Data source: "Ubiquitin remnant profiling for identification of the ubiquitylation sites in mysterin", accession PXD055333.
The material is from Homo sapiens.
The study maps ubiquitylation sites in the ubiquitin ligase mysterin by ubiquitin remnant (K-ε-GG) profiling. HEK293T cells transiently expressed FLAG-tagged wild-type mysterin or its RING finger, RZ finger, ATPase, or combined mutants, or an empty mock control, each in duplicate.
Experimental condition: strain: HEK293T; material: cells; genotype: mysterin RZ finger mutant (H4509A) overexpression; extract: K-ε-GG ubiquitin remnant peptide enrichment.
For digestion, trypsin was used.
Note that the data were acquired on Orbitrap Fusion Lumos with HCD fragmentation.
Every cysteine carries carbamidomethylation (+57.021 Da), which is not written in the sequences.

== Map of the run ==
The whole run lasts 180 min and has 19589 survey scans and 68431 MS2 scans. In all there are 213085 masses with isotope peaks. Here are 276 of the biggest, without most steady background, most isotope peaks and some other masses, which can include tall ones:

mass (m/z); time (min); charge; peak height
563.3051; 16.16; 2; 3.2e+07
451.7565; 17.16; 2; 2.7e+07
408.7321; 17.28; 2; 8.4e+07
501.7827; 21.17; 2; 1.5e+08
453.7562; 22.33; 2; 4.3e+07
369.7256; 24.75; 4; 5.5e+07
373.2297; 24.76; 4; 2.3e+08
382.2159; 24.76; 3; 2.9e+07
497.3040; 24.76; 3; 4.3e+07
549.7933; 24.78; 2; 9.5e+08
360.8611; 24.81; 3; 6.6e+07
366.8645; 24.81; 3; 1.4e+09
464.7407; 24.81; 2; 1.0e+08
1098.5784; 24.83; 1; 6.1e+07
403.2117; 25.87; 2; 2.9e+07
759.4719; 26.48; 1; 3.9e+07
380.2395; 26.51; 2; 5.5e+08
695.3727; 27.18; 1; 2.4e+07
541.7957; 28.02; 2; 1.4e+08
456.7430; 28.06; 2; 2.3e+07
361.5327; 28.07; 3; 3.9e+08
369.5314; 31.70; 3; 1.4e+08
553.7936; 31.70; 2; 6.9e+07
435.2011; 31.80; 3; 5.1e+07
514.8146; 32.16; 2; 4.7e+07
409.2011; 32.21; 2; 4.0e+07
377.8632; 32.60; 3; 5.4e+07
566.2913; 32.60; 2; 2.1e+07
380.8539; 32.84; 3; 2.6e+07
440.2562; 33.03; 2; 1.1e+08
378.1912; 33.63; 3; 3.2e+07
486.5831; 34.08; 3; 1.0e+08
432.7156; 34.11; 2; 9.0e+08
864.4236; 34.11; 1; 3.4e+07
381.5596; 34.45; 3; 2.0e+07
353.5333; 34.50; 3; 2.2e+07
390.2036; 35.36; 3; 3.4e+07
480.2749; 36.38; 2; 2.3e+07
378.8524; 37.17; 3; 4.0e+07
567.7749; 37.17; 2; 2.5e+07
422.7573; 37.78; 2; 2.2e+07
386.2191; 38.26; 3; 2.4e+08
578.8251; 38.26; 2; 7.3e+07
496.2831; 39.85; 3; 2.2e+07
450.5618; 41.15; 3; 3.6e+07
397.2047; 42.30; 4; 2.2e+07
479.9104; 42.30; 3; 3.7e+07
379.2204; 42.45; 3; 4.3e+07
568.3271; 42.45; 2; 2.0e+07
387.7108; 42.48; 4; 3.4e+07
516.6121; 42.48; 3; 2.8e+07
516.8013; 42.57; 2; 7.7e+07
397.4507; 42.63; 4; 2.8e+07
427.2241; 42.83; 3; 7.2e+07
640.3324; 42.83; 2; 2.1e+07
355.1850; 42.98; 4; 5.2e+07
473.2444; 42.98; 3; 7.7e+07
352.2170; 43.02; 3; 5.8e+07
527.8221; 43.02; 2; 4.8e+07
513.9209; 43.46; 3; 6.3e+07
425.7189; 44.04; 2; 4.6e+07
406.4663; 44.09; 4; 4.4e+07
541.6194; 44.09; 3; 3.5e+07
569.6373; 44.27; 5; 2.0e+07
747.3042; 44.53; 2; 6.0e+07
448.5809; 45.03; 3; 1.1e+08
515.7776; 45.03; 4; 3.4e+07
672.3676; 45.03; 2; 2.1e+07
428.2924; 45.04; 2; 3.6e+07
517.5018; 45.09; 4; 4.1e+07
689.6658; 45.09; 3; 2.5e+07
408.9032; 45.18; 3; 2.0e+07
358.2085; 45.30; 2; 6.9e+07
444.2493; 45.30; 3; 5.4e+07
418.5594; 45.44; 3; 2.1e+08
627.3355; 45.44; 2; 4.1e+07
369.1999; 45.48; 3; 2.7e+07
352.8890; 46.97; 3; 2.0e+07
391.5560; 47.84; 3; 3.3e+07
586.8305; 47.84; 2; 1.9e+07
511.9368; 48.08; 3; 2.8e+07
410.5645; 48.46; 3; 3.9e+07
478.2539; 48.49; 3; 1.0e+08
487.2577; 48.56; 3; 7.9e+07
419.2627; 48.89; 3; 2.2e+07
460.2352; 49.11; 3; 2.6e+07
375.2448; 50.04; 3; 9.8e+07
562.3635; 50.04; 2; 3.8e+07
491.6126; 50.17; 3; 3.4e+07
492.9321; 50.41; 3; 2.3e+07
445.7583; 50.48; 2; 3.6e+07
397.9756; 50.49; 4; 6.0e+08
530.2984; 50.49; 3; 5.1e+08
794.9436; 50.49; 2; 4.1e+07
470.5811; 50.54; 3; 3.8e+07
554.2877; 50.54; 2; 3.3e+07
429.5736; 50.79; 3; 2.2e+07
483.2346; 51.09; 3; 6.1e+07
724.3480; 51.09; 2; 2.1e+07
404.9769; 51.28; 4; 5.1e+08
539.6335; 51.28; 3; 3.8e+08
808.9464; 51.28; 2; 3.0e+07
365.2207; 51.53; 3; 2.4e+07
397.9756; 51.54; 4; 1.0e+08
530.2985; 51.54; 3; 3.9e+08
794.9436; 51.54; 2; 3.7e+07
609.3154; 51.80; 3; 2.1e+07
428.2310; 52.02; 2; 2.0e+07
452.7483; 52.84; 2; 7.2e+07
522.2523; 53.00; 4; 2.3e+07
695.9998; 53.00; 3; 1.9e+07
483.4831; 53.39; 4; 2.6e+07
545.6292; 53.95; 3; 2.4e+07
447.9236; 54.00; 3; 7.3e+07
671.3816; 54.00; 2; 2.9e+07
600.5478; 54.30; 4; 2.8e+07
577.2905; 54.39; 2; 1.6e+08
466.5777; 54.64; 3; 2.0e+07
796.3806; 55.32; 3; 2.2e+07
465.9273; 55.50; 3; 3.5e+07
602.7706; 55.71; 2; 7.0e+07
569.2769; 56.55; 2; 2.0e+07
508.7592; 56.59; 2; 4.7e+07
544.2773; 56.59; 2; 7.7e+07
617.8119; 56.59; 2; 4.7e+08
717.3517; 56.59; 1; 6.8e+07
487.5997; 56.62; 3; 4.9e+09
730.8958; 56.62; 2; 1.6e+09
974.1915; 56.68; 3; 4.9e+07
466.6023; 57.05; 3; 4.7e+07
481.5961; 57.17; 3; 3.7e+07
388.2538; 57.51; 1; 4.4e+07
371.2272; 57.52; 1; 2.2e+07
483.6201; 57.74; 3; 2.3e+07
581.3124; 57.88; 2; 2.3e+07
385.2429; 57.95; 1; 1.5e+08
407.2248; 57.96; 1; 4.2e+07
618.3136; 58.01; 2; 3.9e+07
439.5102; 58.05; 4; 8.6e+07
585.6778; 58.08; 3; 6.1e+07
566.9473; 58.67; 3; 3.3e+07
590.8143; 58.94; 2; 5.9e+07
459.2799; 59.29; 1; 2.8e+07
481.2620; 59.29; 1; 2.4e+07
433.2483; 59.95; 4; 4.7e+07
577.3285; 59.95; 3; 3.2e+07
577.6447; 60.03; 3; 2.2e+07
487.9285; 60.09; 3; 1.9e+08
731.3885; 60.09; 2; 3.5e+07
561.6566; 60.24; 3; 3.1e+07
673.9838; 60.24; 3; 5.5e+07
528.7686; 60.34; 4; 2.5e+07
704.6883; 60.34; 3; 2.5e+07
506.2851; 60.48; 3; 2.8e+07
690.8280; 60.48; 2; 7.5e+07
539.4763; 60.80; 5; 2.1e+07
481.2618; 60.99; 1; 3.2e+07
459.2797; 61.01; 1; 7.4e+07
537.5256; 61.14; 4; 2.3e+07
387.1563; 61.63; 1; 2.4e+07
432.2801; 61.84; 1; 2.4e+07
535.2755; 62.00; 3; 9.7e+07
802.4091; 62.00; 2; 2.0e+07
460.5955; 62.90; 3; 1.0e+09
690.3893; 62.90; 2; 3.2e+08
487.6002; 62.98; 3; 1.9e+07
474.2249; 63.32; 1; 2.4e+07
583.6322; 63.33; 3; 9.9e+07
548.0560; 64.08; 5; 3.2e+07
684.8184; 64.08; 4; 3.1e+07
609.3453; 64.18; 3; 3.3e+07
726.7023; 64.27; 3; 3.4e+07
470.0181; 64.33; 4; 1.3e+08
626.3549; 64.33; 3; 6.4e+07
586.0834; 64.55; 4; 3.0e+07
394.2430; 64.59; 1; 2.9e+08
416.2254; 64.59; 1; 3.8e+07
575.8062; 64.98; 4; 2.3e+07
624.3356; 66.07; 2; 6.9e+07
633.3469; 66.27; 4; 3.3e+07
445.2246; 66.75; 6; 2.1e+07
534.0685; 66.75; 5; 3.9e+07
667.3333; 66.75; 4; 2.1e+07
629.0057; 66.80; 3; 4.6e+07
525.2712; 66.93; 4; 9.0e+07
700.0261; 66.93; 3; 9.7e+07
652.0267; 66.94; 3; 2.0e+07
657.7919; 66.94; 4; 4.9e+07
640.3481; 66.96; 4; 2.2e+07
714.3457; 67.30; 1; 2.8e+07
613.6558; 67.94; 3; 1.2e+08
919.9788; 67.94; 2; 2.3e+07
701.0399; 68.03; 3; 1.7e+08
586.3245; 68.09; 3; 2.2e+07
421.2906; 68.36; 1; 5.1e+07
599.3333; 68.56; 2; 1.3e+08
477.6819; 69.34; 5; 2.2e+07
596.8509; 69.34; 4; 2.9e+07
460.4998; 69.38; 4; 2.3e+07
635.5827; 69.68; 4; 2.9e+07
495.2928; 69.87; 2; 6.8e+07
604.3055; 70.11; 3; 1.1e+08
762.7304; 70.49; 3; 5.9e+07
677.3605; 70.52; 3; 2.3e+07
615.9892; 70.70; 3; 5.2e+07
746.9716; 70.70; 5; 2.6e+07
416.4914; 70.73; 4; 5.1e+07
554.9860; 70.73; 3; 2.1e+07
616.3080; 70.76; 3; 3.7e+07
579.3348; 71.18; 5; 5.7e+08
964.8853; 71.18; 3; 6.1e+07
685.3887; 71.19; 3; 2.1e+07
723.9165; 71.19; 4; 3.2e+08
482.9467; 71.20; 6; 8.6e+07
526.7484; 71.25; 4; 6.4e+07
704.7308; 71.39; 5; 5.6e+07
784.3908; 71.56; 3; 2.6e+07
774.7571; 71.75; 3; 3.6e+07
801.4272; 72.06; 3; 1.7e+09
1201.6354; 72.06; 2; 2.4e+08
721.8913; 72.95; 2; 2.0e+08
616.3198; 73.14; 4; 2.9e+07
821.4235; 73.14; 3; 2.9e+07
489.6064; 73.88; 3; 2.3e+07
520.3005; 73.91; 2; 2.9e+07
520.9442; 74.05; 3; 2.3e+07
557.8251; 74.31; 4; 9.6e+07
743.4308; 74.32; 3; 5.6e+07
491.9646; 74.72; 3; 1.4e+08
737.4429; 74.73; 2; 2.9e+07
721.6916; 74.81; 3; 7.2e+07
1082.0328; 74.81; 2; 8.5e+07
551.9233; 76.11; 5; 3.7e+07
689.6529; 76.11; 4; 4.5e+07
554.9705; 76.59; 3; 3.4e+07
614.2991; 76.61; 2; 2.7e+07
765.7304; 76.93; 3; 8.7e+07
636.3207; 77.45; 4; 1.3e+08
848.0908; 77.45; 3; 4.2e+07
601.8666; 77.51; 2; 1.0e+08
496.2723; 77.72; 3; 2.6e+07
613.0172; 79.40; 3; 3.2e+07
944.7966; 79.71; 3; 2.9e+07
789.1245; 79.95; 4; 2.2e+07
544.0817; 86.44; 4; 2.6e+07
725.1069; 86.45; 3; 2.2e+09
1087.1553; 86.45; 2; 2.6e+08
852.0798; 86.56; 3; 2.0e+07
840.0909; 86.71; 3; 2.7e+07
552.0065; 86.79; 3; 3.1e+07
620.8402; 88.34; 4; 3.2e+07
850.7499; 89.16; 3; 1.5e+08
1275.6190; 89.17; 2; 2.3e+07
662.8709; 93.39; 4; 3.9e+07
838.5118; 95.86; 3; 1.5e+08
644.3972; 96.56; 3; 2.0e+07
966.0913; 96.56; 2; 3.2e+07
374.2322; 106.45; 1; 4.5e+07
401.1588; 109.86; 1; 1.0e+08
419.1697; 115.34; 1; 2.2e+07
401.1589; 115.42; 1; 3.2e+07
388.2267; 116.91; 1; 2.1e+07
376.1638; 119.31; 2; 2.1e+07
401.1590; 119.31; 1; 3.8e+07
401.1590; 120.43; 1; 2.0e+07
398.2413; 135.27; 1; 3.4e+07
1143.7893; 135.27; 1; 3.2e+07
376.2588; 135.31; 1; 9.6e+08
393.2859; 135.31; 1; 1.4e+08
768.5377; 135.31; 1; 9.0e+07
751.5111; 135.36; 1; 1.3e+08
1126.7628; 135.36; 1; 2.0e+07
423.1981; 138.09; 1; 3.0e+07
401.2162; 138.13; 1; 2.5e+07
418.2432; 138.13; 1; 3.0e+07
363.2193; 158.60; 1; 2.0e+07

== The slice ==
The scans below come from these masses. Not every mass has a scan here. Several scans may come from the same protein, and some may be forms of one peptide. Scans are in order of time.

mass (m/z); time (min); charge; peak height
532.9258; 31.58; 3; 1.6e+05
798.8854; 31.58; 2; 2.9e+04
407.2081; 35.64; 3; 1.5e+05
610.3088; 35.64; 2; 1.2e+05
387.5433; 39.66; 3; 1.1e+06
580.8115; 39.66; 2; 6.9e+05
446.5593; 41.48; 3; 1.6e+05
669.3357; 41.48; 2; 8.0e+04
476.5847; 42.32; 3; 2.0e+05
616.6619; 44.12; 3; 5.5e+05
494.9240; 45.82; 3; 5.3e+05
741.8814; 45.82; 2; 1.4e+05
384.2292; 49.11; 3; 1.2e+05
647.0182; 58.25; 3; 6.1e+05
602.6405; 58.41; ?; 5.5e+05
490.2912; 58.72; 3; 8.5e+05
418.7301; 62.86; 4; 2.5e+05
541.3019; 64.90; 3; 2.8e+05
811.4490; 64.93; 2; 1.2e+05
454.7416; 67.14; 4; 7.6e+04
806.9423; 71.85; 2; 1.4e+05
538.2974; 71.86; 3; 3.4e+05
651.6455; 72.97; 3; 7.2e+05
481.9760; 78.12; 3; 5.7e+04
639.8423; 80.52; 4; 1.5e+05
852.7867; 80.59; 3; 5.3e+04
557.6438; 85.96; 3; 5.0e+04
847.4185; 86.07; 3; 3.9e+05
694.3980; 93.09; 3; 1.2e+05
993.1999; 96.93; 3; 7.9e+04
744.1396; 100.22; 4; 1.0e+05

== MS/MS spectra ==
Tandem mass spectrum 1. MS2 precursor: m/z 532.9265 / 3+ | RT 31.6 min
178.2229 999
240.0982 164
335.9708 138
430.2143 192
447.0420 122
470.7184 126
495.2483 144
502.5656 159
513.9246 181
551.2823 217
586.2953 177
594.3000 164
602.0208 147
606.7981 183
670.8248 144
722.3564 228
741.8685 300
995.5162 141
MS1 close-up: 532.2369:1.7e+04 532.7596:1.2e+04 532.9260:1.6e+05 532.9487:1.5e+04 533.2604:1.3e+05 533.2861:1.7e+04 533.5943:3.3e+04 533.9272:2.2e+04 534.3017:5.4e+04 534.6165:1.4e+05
Possible peptides:
1. (pyro)-QQQQK(gg)HQYQQR | 0.99
Source protein: Eukaryotic translation initiation factor 3 subunit H (EIF3H, O15372)
Explained peaks: b2 at 240.0982, y6++ at 430.2143, y7++ at 551.2823, y4 at 594.3000, y8-NH3++ at 606.7981, y9-NH3++ at 670.8248, y5 at 722.3564

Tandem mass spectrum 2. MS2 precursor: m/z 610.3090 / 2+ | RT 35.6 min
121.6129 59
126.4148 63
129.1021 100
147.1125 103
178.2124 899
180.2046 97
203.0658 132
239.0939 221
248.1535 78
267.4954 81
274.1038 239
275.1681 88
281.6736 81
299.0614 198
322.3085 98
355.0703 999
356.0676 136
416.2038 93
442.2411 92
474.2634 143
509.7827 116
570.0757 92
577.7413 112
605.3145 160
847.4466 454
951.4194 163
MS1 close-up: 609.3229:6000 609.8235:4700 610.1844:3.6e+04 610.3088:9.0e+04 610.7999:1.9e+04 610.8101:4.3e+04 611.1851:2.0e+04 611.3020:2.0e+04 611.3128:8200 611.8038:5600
Possible peptides:
1. SDAVK(gg)QAMQK | 0.99
Source protein: Condensin complex subunit 3 (NCAPG, Q9BPX3)
Explained peaks: y1-H2O at 129.1021, y1 at 147.1125, b2 at 203.0658, b3 at 274.1038, y2 at 275.1681, int K(gg)QA at 442.2411, y5 at 605.3145, y6 at 847.4466

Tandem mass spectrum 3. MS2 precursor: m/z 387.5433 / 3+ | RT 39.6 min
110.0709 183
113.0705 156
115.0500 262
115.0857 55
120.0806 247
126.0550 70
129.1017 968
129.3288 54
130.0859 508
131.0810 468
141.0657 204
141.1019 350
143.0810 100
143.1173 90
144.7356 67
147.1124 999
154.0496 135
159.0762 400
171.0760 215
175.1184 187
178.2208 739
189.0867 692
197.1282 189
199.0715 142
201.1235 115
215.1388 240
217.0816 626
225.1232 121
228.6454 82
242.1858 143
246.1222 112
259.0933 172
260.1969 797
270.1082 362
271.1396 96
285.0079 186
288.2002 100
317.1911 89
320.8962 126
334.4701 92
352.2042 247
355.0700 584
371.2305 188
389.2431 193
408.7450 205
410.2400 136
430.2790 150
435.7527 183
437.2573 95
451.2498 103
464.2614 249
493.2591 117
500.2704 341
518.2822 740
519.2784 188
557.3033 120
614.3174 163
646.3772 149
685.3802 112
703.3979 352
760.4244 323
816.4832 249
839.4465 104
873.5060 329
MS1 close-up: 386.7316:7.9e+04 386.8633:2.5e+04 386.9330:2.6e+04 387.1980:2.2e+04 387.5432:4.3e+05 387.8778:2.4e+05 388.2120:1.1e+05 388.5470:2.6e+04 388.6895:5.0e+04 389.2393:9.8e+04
Possible peptides:
1. ASELK(gg)EEIK | 0.99
Source protein: Condensin complex subunit 3 (NCAPG, Q9BPX3)
Explained peaks: y1-H2O at 129.1017, y1-NH3 at 130.0859, a2 at 131.0810, b2-H2O at 141.0657, y1 at 147.1124, b2 at 159.0762, y2-H2O at 242.1858, y2 at 260.1969, b3-H2O at 270.1082, y3-H2O at 371.2305, y3 at 389.2431, y6++ at 437.2573, y7-NH3++ at 493.2591, y4-H2O at 500.2704, y4 at 518.2822, int ELK(gg)E at 614.3174, y5 at 760.4244, y6 at 873.5060

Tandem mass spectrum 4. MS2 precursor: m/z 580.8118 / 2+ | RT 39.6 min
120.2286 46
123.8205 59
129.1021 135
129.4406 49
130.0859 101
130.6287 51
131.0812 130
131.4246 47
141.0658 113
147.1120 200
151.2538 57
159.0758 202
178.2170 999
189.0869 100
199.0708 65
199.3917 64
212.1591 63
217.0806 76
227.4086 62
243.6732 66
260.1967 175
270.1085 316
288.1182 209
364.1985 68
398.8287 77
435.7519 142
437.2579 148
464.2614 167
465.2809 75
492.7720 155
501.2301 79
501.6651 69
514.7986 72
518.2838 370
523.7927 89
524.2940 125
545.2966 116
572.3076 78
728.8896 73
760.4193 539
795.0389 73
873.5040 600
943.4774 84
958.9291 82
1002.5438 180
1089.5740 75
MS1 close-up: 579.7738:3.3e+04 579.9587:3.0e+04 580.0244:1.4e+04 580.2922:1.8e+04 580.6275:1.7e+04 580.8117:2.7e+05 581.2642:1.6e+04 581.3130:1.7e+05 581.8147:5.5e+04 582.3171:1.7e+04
The same neutral mass as scan 3, at another charge and at about the same time. The peaks in common include that scan's b2, y1, y2, y4, y5, y6 and y6++.
Possible peptides:
1. ASELK(gg)EEIK | 0.99
Source protein: Condensin complex subunit 3 (NCAPG, Q9BPX3)
Explained peaks: y1-H2O at 129.1021, y1-NH3 at 130.0859, a2 at 131.0812, b2-H2O at 141.0658, y1 at 147.1120, b2 at 159.0758, int SE-CO at 189.0869, int SE-H2O at 199.0708, int SE at 217.0806, y2 at 260.1967, b3-H2O at 270.1085, b3 at 288.1182, y6++ at 437.2579, y7-H2O++ at 492.7720, int K(gg)EE at 501.2301, y4 at 518.2838, y8++ at 545.2966, precursor-NH3++ at 572.3076, y5 at 760.4193, y6 at 873.5040, y7 at 1002.5438, y8 at 1089.5740

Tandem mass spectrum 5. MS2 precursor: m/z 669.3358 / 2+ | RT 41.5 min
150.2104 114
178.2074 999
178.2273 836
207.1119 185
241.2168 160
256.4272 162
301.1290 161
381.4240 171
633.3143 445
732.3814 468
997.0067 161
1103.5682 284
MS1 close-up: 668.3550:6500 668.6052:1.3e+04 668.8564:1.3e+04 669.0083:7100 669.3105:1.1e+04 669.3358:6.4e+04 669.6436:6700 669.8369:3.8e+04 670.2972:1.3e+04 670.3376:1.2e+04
Possible peptides:
1. AYEK(gg)VGCQLR | 0.90
Source protein: MORC family CW-type zinc finger protein 3 (MORC3, Q14149)
Explained peaks: a2 at 207.1119, y5 at 633.3143, y6 at 732.3814, y8 at 1103.5682

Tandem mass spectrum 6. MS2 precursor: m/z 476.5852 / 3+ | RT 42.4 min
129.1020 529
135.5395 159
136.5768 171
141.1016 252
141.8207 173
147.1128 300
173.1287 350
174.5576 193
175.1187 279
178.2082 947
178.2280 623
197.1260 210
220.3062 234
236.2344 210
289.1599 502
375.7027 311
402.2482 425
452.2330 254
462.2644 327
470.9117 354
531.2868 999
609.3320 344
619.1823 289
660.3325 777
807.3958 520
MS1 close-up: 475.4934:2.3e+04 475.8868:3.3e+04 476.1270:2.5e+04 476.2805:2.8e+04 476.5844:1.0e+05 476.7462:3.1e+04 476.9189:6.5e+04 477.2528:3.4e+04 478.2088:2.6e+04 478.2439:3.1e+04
Possible peptides:
1. QIHK(gg)FEELNR | 0.99
Source protein: Eukaryotic translation initiation factor 3 subunit L (EIF3L, Q9Y262)
Explained peaks: y1 at 175.1187, y2 at 289.1599, b5-H2O++ at 375.7027, y3 at 402.2482, precursor-NH3+++ at 470.9117, y4 at 531.2868, y5 at 660.3325, y6 at 807.3958

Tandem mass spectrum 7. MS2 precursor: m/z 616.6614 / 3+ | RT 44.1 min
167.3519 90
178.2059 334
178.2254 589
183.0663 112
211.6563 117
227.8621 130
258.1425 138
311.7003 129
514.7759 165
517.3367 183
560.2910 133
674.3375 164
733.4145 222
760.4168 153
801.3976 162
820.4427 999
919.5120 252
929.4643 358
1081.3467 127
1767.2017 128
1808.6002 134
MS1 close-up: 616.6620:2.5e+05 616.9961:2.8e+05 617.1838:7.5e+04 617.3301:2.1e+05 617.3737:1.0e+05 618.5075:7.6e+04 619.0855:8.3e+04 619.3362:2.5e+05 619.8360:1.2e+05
Possible peptides:
1. SK(gg)DKLDQVSSEIKEK | 0.55
2. SKDK(gg)LDQVSSEIKEK | 0.35
Source protein: Very-long-chain 3-oxoacyl-CoA reductase (HSD17B12, Q53GQ0)
Explained peaks, assuming the first: y2-H2O at 258.1425, b8++ at 514.7759, y4 at 517.3367, y6 at 733.4145, b6 at 801.3976, y7 at 820.4427, y8 at 919.5120, b7 at 929.4643

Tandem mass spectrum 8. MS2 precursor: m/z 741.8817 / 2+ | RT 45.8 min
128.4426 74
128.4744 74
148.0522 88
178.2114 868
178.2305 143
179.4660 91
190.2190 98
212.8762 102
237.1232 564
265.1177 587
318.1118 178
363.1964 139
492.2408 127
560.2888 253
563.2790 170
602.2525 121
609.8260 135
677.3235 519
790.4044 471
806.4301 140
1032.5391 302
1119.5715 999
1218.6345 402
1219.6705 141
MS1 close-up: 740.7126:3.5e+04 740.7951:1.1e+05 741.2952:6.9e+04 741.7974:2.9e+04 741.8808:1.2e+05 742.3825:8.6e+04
Possible peptides:
1. TYVSK(gg)LNAETSR | 0.99
Source protein: E3 ubiquitin-protein ligase DZIP3 (DZIP3, Q86Y13)
Explained peaks: a2 at 237.1232, b2 at 265.1177, y3 at 363.1964, y4 at 492.2408, y9++ at 560.2888, y5 at 563.2790, y10++ at 609.8260, y6 at 677.3235, y7 at 790.4044, b6 at 806.4301, y8 at 1032.5391, y9 at 1119.5715, y10 at 1218.6345

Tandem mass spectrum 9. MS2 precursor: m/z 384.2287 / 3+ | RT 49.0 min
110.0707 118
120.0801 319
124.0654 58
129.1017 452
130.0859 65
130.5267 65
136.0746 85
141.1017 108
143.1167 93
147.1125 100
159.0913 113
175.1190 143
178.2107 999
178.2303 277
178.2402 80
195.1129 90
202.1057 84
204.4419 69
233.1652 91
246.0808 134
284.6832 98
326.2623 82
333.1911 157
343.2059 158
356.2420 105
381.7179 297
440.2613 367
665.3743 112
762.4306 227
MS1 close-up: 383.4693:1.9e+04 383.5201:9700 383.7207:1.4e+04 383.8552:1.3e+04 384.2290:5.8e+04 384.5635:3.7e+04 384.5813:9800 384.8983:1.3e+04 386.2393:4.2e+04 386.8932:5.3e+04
Possible peptides:
1. LFKPPQPPAR | 0.99
Source protein: Eukaryotic translation initiation factor 3 subunit H (EIF3H, O15372)
Explained peaks: imm(F) at 120.0801, y1 at 175.1190, a2 at 233.1652, y6++ at 333.1911, y3 at 343.2059, y7++ at 381.7179, y4 at 440.2613, y6 at 665.3743, y7 at 762.4306

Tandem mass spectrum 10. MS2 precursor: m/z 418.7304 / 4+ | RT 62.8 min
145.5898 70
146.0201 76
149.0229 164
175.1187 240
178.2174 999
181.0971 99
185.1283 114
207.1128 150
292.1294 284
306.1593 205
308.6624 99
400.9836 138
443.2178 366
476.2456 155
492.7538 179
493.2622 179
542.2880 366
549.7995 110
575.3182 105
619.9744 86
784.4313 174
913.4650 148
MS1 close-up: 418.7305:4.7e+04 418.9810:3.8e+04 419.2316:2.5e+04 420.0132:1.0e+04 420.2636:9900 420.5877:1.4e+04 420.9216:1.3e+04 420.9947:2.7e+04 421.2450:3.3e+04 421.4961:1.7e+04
Possible peptides:
1. LAYQVLAEK(gg)VHMR | 0.99
Source protein: Condensin complex subunit 3 (NCAPG, Q9BPX3)
Explained peaks: y1 at 175.1187, b2 at 185.1283, int YQ at 292.1294, y2 at 306.1593, y3 at 443.2178, b4 at 476.2456, y7++ at 492.7538, y4 at 542.2880, b5 at 575.3182, y5 at 784.4313, y6 at 913.4650

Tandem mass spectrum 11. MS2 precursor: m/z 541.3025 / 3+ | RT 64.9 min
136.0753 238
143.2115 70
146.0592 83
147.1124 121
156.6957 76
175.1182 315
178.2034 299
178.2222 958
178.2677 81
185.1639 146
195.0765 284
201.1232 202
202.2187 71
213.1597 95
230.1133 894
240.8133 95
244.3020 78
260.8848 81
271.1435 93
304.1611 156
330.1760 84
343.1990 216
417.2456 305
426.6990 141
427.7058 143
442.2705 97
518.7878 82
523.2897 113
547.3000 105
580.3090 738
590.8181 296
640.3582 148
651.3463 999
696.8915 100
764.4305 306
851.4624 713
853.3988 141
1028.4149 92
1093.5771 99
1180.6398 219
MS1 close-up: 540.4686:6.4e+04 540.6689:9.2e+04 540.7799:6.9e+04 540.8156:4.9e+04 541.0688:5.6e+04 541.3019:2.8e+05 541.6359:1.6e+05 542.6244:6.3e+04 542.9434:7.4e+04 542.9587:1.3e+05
Possible peptides:
1. TQLVSK(gg)SLAYIER | 0.99
Source protein: MORC family CW-type zinc finger protein 3 (MORC3, Q14149)
Explained peaks: imm(Y) at 136.0753, y1 at 175.1182, int LV-CO at 185.1639, int SL at 201.1232, int LV at 213.1597, b2 at 230.1133, y2 at 304.1611, int SK(gg) at 330.1760, b3 at 343.1990, y3 at 417.2456, b4 at 442.2705, y8++ at 547.3000, y4 at 580.3090, y9++ at 590.8181, y10++ at 640.3582, y5 at 651.3463, y11++ at 696.8915, y6 at 764.4305, y7 at 851.4624, y9 at 1180.6398

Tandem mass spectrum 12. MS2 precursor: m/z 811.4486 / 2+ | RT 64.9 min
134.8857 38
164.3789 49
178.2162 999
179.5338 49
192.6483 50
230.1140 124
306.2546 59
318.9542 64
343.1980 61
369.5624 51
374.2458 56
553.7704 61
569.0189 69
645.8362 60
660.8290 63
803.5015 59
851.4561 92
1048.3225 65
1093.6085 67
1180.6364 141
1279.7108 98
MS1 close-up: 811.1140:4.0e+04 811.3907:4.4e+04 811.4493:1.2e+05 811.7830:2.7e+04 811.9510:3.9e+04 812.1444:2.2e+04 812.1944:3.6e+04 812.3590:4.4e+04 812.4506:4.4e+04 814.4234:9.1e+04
Same neutral mass as scan 11, at another charge and at about the same time. The peaks in common include scan 11's b2, b3, y7 and y9.
Possible peptides:
1. TQLVSK(gg)SLAYIER | 0.90
Source protein: MORC family CW-type zinc finger protein 3 (MORC3, Q14149)
Explained peaks: b2 at 230.1140, b3 at 343.1980, y7 at 851.4561, y8 at 1093.6085, y9 at 1180.6364, y10 at 1279.7108

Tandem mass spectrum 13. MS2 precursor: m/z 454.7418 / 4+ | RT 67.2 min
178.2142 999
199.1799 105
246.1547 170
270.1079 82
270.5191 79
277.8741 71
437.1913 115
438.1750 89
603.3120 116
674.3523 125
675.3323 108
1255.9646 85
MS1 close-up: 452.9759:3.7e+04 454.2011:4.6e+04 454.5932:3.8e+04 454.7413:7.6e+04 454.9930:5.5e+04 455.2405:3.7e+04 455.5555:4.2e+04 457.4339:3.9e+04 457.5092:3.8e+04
Possible peptides:
1. ASELKEEIK(gg)ALEDAR | 0.30
2. ASELK(gg)EEIKALEDAR | 0.30
3. another sequence or form | 0.40
Source protein: Condensin complex subunit 3 (NCAPG, Q9BPX3), if the peptide is right
Explained peaks, assuming the first: y2 at 246.1547, b3-H2O at 270.1079, y5 at 603.3120, y6 at 674.3523

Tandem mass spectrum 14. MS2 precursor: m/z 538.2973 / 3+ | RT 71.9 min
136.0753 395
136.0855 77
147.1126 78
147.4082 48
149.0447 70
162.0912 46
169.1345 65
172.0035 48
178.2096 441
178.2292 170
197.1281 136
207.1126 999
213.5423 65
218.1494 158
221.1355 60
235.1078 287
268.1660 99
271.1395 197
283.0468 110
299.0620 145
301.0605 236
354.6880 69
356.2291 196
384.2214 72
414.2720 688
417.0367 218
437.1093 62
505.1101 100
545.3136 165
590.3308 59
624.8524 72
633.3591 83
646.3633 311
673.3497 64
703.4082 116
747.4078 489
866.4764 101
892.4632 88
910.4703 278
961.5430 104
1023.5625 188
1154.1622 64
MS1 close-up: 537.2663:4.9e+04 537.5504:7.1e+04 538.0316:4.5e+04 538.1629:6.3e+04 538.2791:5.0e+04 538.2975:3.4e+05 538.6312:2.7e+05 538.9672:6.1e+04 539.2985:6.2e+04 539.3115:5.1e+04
Possible peptides:
1. SFLK(gg)LYTTMPVAK | 0.99
Source protein: Eukaryotic translation initiation factor 3 subunit L (EIF3L, Q9Y262)
Explained peaks: imm(Y) at 136.0753, y1 at 147.1126, int PV-CO at 169.1345, int PV at 197.1281, a2 at 207.1126, y2 at 218.1494, b2 at 235.1078, int PVA at 268.1660, int LK(gg) at 356.2291, y4 at 414.2720, y5 at 545.3136, b4 at 590.3308, y10++ at 633.3591, y6 at 646.3633, b5 at 703.4082, y7 at 747.4078, b6 at 866.4764, y8-H2O at 892.4632, y8 at 910.4703, y9 at 1023.5625

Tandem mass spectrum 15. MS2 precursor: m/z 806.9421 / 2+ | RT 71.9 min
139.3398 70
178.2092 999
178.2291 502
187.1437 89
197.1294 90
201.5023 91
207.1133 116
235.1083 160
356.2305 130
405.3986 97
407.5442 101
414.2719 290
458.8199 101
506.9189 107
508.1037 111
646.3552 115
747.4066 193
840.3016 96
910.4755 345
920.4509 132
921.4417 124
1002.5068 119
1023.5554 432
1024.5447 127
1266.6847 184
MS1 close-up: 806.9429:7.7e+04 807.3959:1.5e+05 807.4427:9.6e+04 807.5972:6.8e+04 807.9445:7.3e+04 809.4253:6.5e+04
Same neutral mass as scan 14, at another charge and at about the same time. The peaks in common include that scan's b2, y4, y6, y7, y8 and y9.
Possible peptides:
1. SFLK(gg)LYTTMPVAK | 0.99
Source protein: Eukaryotic translation initiation factor 3 subunit L (EIF3L, Q9Y262)
Explained peaks: a2 at 207.1133, b2 at 235.1083, y4 at 414.2719, y6 at 646.3552, y7 at 747.4066, y8 at 910.4755, y9 at 1023.5554

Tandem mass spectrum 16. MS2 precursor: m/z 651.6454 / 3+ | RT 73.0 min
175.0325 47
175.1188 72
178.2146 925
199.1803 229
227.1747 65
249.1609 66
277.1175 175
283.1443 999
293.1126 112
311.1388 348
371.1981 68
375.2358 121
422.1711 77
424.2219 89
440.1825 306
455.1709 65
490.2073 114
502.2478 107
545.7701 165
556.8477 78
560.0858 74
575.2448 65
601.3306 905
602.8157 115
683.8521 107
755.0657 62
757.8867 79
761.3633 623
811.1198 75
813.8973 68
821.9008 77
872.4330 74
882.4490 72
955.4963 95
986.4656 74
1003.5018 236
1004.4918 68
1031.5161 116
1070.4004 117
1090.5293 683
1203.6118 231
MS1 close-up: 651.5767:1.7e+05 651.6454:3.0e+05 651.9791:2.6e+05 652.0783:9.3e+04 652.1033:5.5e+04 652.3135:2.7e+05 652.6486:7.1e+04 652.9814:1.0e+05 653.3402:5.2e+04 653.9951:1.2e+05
Possible peptides:
1. FYEFYLSK(gg)CPESLR | 0.99
Source protein: Zinc finger MYM-type protein 3 (ZMYM3, Q14202)
Explained peaks: y1 at 175.1188, int EF at 277.1175, a2 at 283.1443, int YE at 293.1126, b2 at 311.1388, y3 at 375.2358, b3-H2O at 422.1711, int FYL at 424.2219, b3 at 440.1825, int SK(gg)C at 490.2073, y8++ at 545.7701, y5 at 601.3306, y6 at 761.3633, y12++ at 821.9008, y7-NH3 at 986.4656, y7 at 1003.5018, y8 at 1090.5293, y9 at 1203.6118

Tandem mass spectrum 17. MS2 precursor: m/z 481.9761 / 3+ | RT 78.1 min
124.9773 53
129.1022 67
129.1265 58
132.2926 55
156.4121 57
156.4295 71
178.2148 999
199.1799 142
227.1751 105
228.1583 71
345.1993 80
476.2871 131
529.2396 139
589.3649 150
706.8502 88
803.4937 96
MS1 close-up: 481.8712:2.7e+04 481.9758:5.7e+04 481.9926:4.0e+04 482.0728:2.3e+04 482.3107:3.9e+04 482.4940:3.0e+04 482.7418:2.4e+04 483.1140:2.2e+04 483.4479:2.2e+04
Possible peptides:
1. LLLSTLTLLSK(gg)K | 0.90
Source protein: Glucosamine 6-phosphate N-acetyltransferase (GNPNAT1, Q96EK6)
Explained peaks: y1-H2O at 129.1022, a2 at 199.1799, b2 at 227.1751, y3 at 476.2871, y4 at 589.3649, y6 at 803.4937

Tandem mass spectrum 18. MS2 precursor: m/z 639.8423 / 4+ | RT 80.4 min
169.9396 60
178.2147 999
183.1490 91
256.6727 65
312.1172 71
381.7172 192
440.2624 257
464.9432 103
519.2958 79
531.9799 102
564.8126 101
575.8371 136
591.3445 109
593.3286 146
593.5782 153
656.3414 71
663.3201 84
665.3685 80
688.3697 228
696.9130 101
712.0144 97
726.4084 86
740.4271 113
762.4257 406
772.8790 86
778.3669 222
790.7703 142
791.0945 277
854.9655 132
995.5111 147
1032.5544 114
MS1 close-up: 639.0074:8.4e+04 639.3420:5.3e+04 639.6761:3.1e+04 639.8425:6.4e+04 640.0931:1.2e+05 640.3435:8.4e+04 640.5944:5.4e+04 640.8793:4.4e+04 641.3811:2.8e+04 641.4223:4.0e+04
Relative to scan 9, the neutral mass is about 1405.68 Da heavier. Shared peaks include that scan's y4, y6, y7 and y7++.
Possible peptides:
1. GEPPLPEEDLSK(gg)LFKPPQPPAR | 0.85
2. another sequence or form | 0.15
Source protein: Eukaryotic translation initiation factor 3 subunit H (EIF3H, O15372)
Explained peaks: y7++ at 381.7172, y4 at 440.2624, y11+++ at 464.9432, y9++ at 519.2958, y10++ at 575.8371, y20++++ at 593.3286, y20++++ iso1 at 593.5782, y6 at 665.3685, y17+++ at 688.3697, y11++ at 696.9130, y12++ at 740.4271, y7 at 762.4257, y20+++ at 790.7703

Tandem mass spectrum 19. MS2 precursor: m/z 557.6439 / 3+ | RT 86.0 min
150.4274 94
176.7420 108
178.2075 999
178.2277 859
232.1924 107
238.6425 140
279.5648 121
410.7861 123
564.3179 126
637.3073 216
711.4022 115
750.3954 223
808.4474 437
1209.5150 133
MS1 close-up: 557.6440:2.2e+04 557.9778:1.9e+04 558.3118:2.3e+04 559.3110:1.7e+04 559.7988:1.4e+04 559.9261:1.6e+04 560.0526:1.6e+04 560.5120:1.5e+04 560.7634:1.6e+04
Possible peptides:
1. HEAWLLLPFFK(gg)R | 0.90
Source protein: Serine/threonine-protein kinase 16 (STK16, O75716)
Explained peaks: y3 at 564.3179, b5 at 637.3073, y4 at 711.4022, b6 at 750.3954, y5 at 808.4474

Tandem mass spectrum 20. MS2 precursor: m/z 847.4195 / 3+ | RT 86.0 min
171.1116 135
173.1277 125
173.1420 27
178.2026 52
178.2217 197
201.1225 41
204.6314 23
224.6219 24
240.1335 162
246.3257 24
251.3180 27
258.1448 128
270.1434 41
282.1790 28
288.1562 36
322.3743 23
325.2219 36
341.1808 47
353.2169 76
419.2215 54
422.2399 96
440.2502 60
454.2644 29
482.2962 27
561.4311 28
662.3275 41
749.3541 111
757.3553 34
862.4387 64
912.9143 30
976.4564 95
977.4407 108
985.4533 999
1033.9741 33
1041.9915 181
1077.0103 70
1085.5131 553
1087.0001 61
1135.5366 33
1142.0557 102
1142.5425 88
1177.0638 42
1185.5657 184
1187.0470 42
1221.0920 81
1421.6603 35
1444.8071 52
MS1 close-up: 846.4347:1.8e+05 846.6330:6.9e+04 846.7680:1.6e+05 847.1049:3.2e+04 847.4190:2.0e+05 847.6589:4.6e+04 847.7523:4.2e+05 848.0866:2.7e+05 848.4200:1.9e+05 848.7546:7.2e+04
Possible peptides: unidentified

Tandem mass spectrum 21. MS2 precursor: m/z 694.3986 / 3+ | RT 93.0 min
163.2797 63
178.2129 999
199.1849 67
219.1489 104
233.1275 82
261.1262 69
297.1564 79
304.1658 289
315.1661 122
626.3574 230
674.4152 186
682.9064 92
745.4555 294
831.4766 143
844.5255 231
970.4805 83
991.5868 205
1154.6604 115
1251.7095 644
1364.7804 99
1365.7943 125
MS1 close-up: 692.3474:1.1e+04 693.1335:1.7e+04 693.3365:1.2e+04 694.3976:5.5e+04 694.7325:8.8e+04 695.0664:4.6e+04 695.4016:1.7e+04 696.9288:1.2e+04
Possible peptides:
1. GVFVQSVLPYFVATK(gg)LAK | 0.90
Source protein: Very-long-chain 3-oxoacyl-CoA reductase (HSD17B12, Q53GQ0)
Explained peaks: int VQS-H2O at 297.1564, b3 at 304.1658, int VQS at 315.1661, y10++ at 626.3574, y5 at 674.4152, y11++ at 682.9064, y6 at 745.4555, y14-NH3++ at 831.4766, y7 at 844.5255, y8 at 991.5868, y9 at 1154.6604, y10 at 1251.7095, y11 at 1364.7804, y11 iso1 at 1365.7943

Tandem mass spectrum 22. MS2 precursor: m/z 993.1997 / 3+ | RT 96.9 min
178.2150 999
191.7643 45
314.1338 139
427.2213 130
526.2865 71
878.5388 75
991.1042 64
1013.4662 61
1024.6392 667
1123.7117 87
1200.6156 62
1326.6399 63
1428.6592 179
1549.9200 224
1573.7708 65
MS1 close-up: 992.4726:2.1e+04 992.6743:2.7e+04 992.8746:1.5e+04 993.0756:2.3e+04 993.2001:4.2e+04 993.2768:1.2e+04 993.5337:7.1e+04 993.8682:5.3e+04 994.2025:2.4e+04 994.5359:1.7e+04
Possible peptides:
1. SSGQLNK(gg)QENDIPTDLVPVNLLLEVK | 0.60
2. another sequence or form | 0.40
Source protein: E3 ubiquitin-protein ligase DZIP3 (DZIP3, Q86Y13), if the peptide is right
Explained peaks: int PTD at 314.1338, int DIPT at 427.2213, int PTDLV at 526.2865, y9 at 1024.6392, y10 at 1123.7117, b12 at 1428.6592, y14 at 1549.9200

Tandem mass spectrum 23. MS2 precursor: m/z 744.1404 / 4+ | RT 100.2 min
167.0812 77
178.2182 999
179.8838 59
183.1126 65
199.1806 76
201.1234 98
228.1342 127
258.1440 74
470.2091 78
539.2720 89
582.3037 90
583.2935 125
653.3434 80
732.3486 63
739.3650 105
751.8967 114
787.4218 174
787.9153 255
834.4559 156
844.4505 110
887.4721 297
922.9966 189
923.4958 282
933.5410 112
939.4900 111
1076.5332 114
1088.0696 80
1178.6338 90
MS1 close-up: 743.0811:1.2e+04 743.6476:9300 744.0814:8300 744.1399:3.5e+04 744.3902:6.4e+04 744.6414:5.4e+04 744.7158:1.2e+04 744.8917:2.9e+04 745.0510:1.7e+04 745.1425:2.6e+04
Possible peptides:
1. QMINLAESK(gg)ASLAAILEHSLFSTEQK | 0.90
Source protein: MORC family CW-type zinc finger protein 3 (MORC3, Q14149)
Explained peaks: y2-NH3 at 258.1440, b4-NH3 at 470.2091, b5-H2O at 582.3037, b5-NH3 at 583.2935, b6-H2O at 653.3434, y6 at 739.3650, y13++ at 751.8967, y14++ at 787.4218, y16++ at 887.4721, y17++ at 922.9966, y17++ iso1 at 923.4958, y8 at 939.4900, y9 at 1076.5332, y21-H2O++ at 1178.6338

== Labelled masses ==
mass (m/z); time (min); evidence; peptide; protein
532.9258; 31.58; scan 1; (pyro)-QQQQK(gg)HQYQQR; EIF3H
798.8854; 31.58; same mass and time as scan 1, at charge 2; (pyro)-QQQQK(gg)HQYQQR; EIF3H
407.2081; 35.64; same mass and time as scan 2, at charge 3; SDAVK(gg)QAMQK; NCAPG
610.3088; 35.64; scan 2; SDAVK(gg)QAMQK; NCAPG
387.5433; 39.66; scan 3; ASELK(gg)EEIK; NCAPG
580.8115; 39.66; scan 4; ASELK(gg)EEIK; NCAPG
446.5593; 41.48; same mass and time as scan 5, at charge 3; AYEK(gg)VGCQLR; MORC3
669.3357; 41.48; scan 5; AYEK(gg)VGCQLR; MORC3
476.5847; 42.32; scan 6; QIHK(gg)FEELNR; EIF3L
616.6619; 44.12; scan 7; SK(gg)DKLDQVSSEIKEK (site uncertain); HSD17B12
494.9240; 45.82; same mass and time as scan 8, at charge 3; TYVSK(gg)LNAETSR; DZIP3
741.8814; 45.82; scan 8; TYVSK(gg)LNAETSR; DZIP3
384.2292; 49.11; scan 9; LFKPPQPPAR; EIF3H
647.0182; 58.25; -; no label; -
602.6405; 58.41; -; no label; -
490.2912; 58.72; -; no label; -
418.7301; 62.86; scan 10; LAYQVLAEK(gg)VHMR; NCAPG
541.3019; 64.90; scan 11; TQLVSK(gg)SLAYIER; MORC3
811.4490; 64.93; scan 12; TQLVSK(gg)SLAYIER; MORC3
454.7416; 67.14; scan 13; ASELKEEIK(gg)ALEDAR (only a guess); NCAPG, if the peptide is right
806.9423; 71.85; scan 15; SFLK(gg)LYTTMPVAK; EIF3L
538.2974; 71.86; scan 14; SFLK(gg)LYTTMPVAK; EIF3L
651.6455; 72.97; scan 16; FYEFYLSK(gg)CPESLR; ZMYM3
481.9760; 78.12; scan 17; LLLSTLTLLSK(gg)K; GNPNAT1
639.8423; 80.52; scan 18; GEPPLPEEDLSK(gg)LFKPPQPPAR; EIF3H
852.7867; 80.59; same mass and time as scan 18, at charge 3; GEPPLPEEDLSK(gg)LFKPPQPPAR; EIF3H
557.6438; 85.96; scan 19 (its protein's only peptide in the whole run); HEAWLLLPFFK(gg)R; STK16 (rests on one peptide)
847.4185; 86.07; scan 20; no label; -
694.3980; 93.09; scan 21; GVFVQSVLPYFVATK(gg)LAK; HSD17B12
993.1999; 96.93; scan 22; SSGQLNK(gg)QENDIPTDLVPVNLLLEVK (uncertain); DZIP3, if the peptide is right
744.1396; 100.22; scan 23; QMINLAESK(gg)ASLAAILEHSLFSTEQK; MORC3

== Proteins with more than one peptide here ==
- Scans 1, 9 and 18: 3 peptides of Eukaryotic translation initiation factor 3 subunit H (EIF3H, O15372). These scans cover residues 270-280 and 292-313 of its 352 residues.
- Scans 2, 3, 4 and 10: 3 peptides of Condensin complex subunit 3 (NCAPG, Q9BPX3). These scans cover residues 227-239, 258-267 and 518-526 of its 1015 residues. Scan 13 may belong here too.
- Scans 5, 11, 12 and 23: 3 peptides of MORC family CW-type zinc finger protein 3 (MORC3, Q14149). These scans cover residues 155-180, 275-287 and 326-335 of its 939 residues.
- Scans 6, 14 and 15: 2 peptides of Eukaryotic translation initiation factor 3 subunit L (EIF3L, Q9Y262). These scans cover residues 462-474 and 546-555 of its 564 residues.
- Scans 7 and 21: 2 peptides of Very-long-chain 3-oxoacyl-CoA reductase (HSD17B12, Q53GQ0). These scans cover residues 83-97 and 224-241 of its 312 residues.